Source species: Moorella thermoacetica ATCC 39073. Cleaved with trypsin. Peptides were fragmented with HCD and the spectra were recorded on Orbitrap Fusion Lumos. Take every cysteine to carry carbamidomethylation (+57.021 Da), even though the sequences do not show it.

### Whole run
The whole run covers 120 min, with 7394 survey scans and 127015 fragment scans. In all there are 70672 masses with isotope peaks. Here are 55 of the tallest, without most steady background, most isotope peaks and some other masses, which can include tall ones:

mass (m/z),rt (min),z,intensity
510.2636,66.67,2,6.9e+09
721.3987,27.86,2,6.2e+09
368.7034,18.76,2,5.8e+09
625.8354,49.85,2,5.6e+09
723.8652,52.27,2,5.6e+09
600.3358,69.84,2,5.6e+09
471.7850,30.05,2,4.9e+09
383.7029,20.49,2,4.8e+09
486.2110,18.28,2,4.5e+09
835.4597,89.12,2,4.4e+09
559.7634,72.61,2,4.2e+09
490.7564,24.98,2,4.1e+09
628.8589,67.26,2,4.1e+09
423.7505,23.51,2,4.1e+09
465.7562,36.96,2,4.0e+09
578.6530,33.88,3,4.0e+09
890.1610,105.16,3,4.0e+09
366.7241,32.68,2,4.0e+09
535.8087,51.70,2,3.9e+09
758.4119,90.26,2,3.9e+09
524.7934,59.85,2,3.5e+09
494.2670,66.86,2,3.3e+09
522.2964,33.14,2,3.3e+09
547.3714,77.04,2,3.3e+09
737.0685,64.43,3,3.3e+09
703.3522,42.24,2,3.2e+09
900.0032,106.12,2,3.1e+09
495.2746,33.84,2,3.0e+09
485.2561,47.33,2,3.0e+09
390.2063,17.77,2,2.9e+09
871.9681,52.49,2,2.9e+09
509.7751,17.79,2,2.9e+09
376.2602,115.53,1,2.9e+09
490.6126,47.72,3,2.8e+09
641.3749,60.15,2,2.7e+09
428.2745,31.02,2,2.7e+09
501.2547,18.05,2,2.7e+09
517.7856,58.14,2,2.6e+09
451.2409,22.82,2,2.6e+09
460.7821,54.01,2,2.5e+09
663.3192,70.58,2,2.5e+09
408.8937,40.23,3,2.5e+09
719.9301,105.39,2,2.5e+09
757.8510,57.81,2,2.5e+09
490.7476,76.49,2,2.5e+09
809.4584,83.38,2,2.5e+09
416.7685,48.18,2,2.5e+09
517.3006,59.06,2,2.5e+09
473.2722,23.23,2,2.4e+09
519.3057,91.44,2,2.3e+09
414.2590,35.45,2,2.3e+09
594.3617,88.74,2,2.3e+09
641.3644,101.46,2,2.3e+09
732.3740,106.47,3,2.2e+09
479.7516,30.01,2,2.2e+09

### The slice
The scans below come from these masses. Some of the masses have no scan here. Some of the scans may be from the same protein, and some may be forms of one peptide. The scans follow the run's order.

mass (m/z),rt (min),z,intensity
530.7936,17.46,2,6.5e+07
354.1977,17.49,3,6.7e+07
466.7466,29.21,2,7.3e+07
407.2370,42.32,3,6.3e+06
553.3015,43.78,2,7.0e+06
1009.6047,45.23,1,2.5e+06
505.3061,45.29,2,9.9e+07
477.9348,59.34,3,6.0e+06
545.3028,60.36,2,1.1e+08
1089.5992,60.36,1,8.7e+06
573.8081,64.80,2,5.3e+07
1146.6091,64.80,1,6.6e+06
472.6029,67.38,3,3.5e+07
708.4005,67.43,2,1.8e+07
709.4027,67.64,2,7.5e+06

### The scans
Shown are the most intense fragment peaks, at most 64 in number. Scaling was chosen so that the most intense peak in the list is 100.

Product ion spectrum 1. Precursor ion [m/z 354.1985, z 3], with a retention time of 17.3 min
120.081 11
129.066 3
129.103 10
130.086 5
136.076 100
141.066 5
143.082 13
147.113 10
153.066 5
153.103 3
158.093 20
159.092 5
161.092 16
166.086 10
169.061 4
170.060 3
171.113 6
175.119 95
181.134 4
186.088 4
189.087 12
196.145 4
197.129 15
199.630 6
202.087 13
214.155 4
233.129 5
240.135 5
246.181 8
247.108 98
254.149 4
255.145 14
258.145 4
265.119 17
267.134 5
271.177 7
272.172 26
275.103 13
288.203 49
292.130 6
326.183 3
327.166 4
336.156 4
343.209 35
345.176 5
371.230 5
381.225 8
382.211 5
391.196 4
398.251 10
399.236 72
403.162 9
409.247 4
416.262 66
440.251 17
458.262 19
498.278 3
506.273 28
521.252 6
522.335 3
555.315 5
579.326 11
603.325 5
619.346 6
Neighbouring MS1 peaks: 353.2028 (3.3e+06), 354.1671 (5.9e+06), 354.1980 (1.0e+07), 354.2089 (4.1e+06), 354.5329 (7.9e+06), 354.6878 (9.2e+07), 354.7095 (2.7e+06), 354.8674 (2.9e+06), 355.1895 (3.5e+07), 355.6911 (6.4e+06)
Likeliest peptide: KELSPYAPR [0.99]
Assignments: 175.12 y(1) | 272.17 y(2) | 343.21 y(3) | 506.27 y(4) | 603.33 y(5) | 258.15 b(2) | 371.23 b(3) | 458.26 b(4) | 555.32 b(5) | 158.09 y(1)-NH3 | 255.15 y(2)-NH3 | 326.18 y(3)-NH3 | 240.14 b(2)-H2O | 440.25 b(4)-H2O | 136.08 imm Y

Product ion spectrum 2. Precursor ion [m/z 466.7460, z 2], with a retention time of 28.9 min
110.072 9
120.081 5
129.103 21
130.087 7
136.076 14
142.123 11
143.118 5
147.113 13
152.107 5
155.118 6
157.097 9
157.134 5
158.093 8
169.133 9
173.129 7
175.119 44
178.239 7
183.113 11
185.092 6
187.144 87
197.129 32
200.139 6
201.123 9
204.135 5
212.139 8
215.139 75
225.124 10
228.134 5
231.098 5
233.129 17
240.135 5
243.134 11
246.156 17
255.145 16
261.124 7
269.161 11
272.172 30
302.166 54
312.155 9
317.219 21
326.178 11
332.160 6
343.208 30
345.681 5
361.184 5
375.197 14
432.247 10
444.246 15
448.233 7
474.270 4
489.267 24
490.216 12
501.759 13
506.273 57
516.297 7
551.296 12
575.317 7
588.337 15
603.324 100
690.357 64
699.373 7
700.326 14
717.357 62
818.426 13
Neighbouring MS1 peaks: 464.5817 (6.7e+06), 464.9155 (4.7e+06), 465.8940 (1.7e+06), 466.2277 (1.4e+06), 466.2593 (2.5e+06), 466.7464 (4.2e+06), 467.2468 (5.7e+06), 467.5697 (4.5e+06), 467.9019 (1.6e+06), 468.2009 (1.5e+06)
Relative to scan 1, the neutral mass is about 128.10 Da lighter. Recurring here: that scan's y(1), y(2), y(3), y(4) and y(5). Shifted by that mass: that scan's b(3) to 243.13 (b(2) here).
Likeliest peptide: ELSPYAPR [0.99]
Assignments: 175.12 y(1) | 272.17 y(2) | 343.21 y(3) | 506.27 y(4) | 603.32 y(5) | 302.17 y(5)(2+) | 690.36 y(6) | 345.68 y(6)(2+) | 243.13 b(2) | 158.09 y(1)-NH3 | 255.15 y(2)-NH3 | 326.18 y(3)-NH3 | 225.12 b(2)-H2O | 312.16 b(3)-H2O | 215.14 a(2) | 157.10 SP-CO internal | 173.13 LS-CO internal | 183.11 LS-H2O internal | 185.09 SP internal | 201.12 LS internal | 233.13 PY-CO internal | 261.12 PY internal | 332.16 PYA internal | 136.08 imm Y

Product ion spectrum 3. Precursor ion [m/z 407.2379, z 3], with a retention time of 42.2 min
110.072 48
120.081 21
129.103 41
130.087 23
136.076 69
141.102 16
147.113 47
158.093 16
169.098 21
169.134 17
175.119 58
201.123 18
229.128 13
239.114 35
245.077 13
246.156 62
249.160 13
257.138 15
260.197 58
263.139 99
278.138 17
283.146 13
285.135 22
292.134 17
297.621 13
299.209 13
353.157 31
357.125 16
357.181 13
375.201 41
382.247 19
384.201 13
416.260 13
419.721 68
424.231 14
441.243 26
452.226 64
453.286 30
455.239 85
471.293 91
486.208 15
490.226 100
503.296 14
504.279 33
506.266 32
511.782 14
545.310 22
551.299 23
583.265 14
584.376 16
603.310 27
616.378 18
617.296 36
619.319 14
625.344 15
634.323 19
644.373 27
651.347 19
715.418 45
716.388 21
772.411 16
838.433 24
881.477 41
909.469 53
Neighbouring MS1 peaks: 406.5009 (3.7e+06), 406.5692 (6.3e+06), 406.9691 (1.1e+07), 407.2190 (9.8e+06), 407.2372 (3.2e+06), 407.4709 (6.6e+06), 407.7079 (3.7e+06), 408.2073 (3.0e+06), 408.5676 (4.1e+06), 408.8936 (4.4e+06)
Likeliest peptide: KGITALQMDIK selected as M+2 [0.99]
Assignments: 147.11 y(1) | 260.20 y(2) | 506.27 y(4) | 634.32 y(5) | 299.21 b(3) | 471.29 b(5) | 584.38 b(6) | 129.10 y(1)-H2O | 130.09 y(1)-NH3 | 617.30 y(5)-NH3 | 169.10 b(2)-NH3 | 141.10 b(3)-H2O(2+) | 382.25 b(4)-H2O | 453.29 b(5)-H2O

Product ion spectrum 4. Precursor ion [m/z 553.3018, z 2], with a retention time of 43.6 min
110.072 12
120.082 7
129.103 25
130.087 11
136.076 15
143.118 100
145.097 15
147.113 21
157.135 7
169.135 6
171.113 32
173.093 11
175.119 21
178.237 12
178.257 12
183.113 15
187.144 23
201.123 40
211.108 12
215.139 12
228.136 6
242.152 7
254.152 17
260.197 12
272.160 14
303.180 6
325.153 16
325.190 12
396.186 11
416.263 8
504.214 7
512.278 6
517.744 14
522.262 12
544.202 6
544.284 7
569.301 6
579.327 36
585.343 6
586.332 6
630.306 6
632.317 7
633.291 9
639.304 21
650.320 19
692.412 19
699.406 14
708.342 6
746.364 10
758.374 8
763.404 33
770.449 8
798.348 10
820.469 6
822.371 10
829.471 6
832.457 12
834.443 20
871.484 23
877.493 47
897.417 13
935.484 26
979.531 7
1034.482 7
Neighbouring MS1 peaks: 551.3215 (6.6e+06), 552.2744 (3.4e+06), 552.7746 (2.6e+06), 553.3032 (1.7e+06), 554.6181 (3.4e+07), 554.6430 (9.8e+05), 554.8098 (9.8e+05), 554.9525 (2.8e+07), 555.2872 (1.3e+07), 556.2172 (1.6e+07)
Likeliest peptide: GITALQM[+15.9949]DIK [0.99]
Assignments: 147.11 y(1) | 260.20 y(2) | 522.26 y(4) | 650.32 y(5) | 763.40 y(6) | 834.44 y(7) | 935.48 y(8) | 171.11 b(2) | 272.16 b(3) | 129.10 y(1)-H2O | 130.09 y(1)-NH3 | 632.32 y(5)-H2O | 633.29 y(5)-NH3 | 699.41 y(6)-CH4SO | 746.36 y(6)-NH3 | 871.48 y(8)-CH4SO | 254.15 b(3)-H2O | 325.19 b(4)-H2O | 143.12 a(2) | 504.21 LQM[+15.9949]D internal

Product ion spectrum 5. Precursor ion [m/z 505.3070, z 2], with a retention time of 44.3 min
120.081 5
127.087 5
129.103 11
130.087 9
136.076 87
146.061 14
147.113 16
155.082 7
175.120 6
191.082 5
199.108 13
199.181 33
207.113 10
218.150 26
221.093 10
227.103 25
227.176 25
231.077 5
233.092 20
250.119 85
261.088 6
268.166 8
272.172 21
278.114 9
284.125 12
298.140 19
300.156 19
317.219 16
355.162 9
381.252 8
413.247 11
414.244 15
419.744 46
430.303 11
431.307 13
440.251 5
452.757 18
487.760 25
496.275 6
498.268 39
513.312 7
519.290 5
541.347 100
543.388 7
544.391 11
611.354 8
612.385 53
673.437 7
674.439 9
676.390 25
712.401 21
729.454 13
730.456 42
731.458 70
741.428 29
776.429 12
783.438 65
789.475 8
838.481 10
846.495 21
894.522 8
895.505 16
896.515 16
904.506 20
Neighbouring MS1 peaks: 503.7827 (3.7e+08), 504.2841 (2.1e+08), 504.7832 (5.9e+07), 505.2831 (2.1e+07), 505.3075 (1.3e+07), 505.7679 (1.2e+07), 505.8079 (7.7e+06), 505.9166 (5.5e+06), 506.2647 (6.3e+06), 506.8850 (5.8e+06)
Likeliest peptide: ILATIPEPR [0.99]
Assignments: 175.12 y(1) | 272.17 y(2) | 498.27 y(4) | 611.35 y(5) | 712.40 y(6) | 783.44 y(7) | 896.52 y(8) | 227.18 b(2) | 440.25 y(8)-NH3(2+) | 381.25 b(4)-H2O | 199.18 a(2)
Further peaks fit a co-eluting peptide: NYGEILVAK/2 at m/z 503.78, with 147.11 y(1) | 218.15 y(2) | 278.11 b(2) | 317.22 y(3) | 430.30 y(4) | 543.39 y(5) | 729.45 y(7)

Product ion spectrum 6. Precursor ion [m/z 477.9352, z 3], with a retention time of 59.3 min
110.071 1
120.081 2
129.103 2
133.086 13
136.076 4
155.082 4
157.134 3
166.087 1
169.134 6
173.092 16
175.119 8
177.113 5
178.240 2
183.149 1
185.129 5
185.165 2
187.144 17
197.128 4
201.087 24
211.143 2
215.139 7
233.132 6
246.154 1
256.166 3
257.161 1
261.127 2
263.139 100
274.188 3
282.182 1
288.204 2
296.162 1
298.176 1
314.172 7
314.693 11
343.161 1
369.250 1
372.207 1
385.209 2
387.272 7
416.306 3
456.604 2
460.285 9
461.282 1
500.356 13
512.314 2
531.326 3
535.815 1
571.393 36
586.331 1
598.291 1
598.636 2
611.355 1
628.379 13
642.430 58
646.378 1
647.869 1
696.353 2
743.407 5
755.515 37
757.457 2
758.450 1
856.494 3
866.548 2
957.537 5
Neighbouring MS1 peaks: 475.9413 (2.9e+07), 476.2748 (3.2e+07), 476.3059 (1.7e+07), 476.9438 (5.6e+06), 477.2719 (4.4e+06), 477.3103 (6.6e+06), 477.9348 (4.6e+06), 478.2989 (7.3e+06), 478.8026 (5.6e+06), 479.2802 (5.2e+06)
Likeliest peptide: M[+15.9949]LTITIDPDKIR [0.90]
Assignments: 175.12 y(1) | 288.20 y(2) | 531.33 y(4) | 628.38 y(5) | 314.69 y(5)(2+) | 743.41 y(6) | 372.21 y(6)(2+) | 856.49 y(7) | 957.54 y(8) | 535.82 y(9)(2+) | 261.13 b(2) | 257.16 y(4)-H2O(2+) | 611.36 y(5)-NH3 | 197.13 b(2)-CH4SO | 298.18 b(3)-CH4SO | 233.13 a(2) | 456.60 precursor-CH4SO(3+)
Further peaks fit a co-eluting peptide: AEIAAILVR/2 at m/z 478.30, with 201.09 b(2) | 274.19 y(2) | 314.17 b(3) | 385.21 b(4) | 387.27 y(3) | 500.36 y(4) | 571.39 y(5) | 642.43 y(6) | 755.52 y(7)

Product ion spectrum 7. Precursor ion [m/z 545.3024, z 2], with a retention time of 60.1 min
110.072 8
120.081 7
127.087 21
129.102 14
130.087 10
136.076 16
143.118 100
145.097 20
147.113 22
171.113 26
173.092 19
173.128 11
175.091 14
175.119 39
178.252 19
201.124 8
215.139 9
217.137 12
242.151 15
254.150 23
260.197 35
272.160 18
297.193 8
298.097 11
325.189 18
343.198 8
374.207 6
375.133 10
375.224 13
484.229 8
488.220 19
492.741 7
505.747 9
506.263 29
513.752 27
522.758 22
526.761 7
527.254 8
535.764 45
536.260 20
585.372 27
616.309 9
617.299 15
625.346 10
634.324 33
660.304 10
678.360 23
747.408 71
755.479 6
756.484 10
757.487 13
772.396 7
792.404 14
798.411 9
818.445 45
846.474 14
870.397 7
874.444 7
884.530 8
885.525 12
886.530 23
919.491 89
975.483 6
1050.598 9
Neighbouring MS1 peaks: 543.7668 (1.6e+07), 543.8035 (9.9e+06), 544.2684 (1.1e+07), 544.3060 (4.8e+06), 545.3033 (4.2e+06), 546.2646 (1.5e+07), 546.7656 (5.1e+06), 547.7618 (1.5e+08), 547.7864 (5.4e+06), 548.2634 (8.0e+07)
Relative to scan 4, this peptide measures about 16.00 Da lighter. The peaks in common include scan 4's b(2), b(3), y(1) and y(2). Shifted by that mass: scan 4's y(4) to 506.26, y(5) to 634.32, y(6) to 747.41, y(7) to 818.45, y(8) to 919.49.
Likeliest peptide: GITALQMDIK [0.99]
Assignments: 147.11 y(1) | 260.20 y(2) | 375.22 y(3) | 506.26 y(4) | 634.32 y(5) | 747.41 y(6) | 374.21 y(6)(2+) | 818.45 y(7) | 919.49 y(8) | 171.11 b(2) | 272.16 b(3) | 343.20 b(4) | 129.10 y(1)-H2O | 130.09 y(1)-NH3 | 616.31 y(5)-H2O | 617.30 y(5)-NH3 | 254.15 b(3)-H2O | 325.19 b(4)-H2O | 143.12 a(2) | 145.10 TA-CO internal | 173.09 TA internal | 215.14 IT internal | 242.15 LQ internal | 375.13 QMD internal | 488.22 LQMD internal

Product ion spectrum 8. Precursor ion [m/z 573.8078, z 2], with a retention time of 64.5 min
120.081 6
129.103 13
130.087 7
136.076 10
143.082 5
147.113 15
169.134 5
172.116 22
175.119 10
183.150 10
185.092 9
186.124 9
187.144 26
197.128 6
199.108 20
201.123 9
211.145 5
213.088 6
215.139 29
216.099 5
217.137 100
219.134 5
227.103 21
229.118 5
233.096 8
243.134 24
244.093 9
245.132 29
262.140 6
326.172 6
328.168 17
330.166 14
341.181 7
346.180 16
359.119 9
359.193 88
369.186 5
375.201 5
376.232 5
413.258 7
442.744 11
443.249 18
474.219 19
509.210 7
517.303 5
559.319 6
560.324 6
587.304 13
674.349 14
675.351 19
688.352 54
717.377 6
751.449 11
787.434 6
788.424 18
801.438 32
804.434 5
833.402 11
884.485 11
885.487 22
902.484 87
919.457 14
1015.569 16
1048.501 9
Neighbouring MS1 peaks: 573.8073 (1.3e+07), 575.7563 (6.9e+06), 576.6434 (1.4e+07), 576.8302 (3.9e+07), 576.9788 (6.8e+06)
Likeliest peptide: MLTITIDPDK [0.99]
Assignments: 147.11 y(1) | 262.14 y(2) | 359.19 y(3) | 474.22 y(4) | 587.30 y(5) | 688.35 y(6) | 801.44 y(7) | 902.48 y(8) | 1015.57 y(9) | 245.13 b(2) | 346.18 b(3) | 788.42 b(7) | 129.10 y(1)-H2O | 130.09 y(1)-NH3 | 341.18 y(3)-H2O | 442.74 y(8)-H2O(2+) | 328.17 b(3)-H2O | 217.14 a(2) | 185.09 DP-CO internal | 187.14 LT-CO internal | 197.13 LT-H2O internal | 201.12 ID-CO internal | 213.09 DP internal | 215.14 LT internal | 229.12 ID internal | 326.17 IDP internal | 330.17 TID internal | 443.25 ITID internal
Further peaks fit a co-eluting peptide: EMPLDAIAER/2 at m/z 572.79, with 175.12 y(1) | 375.20 y(3) | 559.32 y(5) | 674.35 y(6) | 787.43 y(7) | 884.49 y(8)

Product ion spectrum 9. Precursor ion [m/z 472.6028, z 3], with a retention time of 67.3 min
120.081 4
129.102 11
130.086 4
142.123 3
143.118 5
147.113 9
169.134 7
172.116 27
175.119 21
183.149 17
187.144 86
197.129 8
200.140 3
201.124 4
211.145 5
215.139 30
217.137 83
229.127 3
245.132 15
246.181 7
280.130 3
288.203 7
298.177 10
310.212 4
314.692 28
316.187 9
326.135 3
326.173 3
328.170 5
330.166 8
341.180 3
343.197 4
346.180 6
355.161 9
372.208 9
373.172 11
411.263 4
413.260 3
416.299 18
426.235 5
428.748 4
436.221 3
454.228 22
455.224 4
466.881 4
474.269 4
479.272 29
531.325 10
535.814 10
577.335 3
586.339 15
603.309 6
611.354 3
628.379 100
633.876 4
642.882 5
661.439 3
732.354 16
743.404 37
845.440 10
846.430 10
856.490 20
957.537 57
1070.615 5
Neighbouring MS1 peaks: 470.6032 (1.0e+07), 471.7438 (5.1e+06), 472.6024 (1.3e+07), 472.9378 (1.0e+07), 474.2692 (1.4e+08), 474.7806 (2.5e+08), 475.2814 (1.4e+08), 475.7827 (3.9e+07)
Against scan 6, this peptide measures about 16.00 Da lighter. Shared peaks include scan 6's y(4), y(5), y(5)(2+), y(6), y(6)(2+), y(7), y(8) and y(9)(2+). Moved by the same mass: scan 6's b(2) to 245.13.
Likeliest peptide: MLTITIDPDKIR [0.99]
Assignments: 175.12 y(1) | 288.20 y(2) | 416.30 y(3) | 531.33 y(4) | 628.38 y(5) | 314.69 y(5)(2+) | 743.40 y(6) | 372.21 y(6)(2+) | 856.49 y(7) | 428.75 y(7)(2+) | 957.54 y(8) | 479.27 y(8)(2+) | 1070.62 y(9) | 535.81 y(9)(2+) | 586.34 y(10)(2+) | 642.88 y(11)(2+) | 245.13 b(2) | 346.18 b(3) | 200.14 y(3)-NH3(2+) | 611.35 y(5)-NH3 | 577.34 y(10)-H2O(2+) | 633.88 y(11)-H2O(2+) | 328.17 b(3)-H2O | 217.14 a(2) | 187.14 LT-CO internal | 197.13 LT-H2O internal | 215.14 LT internal | 298.18 TIT-H2O internal | 316.19 TIT internal | 326.17 IDP internal | 330.17 TID internal | 341.18 PDK internal

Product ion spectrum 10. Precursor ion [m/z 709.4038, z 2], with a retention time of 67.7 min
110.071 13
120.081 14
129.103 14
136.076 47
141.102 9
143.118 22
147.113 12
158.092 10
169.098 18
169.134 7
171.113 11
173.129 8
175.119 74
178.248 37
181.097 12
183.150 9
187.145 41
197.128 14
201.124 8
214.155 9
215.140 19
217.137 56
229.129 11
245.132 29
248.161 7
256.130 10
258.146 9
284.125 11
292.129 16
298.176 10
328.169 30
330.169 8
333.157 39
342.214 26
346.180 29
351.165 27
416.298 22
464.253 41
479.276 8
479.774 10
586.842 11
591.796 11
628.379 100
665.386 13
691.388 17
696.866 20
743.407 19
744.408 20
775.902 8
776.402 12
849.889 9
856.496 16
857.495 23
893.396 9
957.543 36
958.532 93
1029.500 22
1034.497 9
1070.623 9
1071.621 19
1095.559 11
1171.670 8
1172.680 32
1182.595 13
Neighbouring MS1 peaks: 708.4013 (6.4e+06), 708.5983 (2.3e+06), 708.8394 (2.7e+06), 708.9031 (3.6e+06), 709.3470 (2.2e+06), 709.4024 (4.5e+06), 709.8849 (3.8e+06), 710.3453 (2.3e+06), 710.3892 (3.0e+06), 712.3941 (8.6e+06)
Likeliest peptide: MLTITIDPDKIR selected as M+2 [0.99]
Assignments: 175.12 y(1) | 416.30 y(3) | 628.38 y(5) | 743.41 y(6) | 856.50 y(7) | 957.54 y(8) | 479.28 y(8)(2+) | 1070.62 y(9) | 1171.67 y(10) | 245.13 b(2) | 346.18 b(3) | 158.09 y(1)-NH3 | 328.17 b(3)-H2O | 217.14 a(2) | 330.17 TID internal | 479.77 y(8)(2+) isotope | 744.41 y(6) isotope | 857.50 y(7) isotope | 1071.62 y(9) isotope | 1172.68 y(10) isotope

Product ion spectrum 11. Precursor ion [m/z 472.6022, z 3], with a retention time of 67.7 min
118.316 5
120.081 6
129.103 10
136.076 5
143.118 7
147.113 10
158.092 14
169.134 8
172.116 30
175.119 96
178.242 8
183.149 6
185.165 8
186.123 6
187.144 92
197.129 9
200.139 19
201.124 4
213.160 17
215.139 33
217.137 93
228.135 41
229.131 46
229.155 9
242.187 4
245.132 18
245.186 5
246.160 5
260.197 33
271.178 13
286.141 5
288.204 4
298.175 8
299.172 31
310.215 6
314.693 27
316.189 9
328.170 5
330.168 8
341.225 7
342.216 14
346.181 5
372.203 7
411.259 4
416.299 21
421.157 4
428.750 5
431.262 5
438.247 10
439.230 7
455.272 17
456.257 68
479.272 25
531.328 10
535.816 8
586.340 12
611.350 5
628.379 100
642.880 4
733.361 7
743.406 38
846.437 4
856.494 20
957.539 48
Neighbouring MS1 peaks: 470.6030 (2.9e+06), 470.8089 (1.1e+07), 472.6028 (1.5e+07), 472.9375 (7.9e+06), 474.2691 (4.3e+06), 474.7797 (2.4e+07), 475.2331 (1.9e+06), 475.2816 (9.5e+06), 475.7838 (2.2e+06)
Same precursor as scan 9 and at about the same time. Recurring here: scan 9's y(6)(2+), y(7), y(7)(2+), y(8), y(8)(2+), y(9)(2+), y(10)(2+) and y(11)(2+).
Likeliest peptide: MLTITIDPDKIR [0.99]
Assignments: 175.12 y(1) | 288.20 y(2) | 416.30 y(3) | 531.33 y(4) | 628.38 y(5) | 314.69 y(5)(2+) | 743.41 y(6) | 372.20 y(6)(2+) | 856.49 y(7) | 428.75 y(7)(2+) | 957.54 y(8) | 479.27 y(8)(2+) | 535.82 y(9)(2+) | 586.34 y(10)(2+) | 642.88 y(11)(2+) | 245.13 b(2) | 346.18 b(3) | 158.09 y(1)-NH3 | 271.18 y(2)-NH3 | 200.14 y(3)-NH3(2+) | 611.35 y(5)-NH3 | 328.17 b(3)-H2O | 217.14 a(2) | 187.14 LT-CO internal | 197.13 LT-H2O internal | 215.14 LT internal | 242.19 KI internal | 298.18 TIT-H2O internal | 316.19 TIT internal | 330.17 TID internal

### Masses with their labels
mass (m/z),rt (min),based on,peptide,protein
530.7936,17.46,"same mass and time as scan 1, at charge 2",KELSPYAPR,pnp
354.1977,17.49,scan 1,KELSPYAPR,pnp
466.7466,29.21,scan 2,ELSPYAPR,pnp
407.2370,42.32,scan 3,KGITALQMDIK selected as M+2,pnp
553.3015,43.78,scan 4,GITALQM[+15.9949]DIK,pnp
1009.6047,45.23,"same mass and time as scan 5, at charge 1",ILATIPEPR,pnp
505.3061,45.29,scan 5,ILATIPEPR,pnp
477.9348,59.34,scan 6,M[+15.9949]LTITIDPDKIR,pnp
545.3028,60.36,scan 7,GITALQMDIK,pnp
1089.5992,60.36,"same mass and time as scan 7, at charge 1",GITALQMDIK,pnp
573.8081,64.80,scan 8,MLTITIDPDK,pnp
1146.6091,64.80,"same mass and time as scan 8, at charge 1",MLTITIDPDK,pnp
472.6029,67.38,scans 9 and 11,MLTITIDPDKIR,pnp
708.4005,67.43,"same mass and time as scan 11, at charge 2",MLTITIDPDKIR,pnp
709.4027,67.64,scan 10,MLTITIDPDKIR selected as M+2,pnp

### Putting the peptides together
- Scans 1, 2, 3, 4, 5, 6, 7, 8, 9, 10 and 11: 7 peptides of Polyribonucleotide nucleotidyltransferase (pnp, Q2RJL9). These scans cover residues 516-526 and 553-582 of its 747 residues.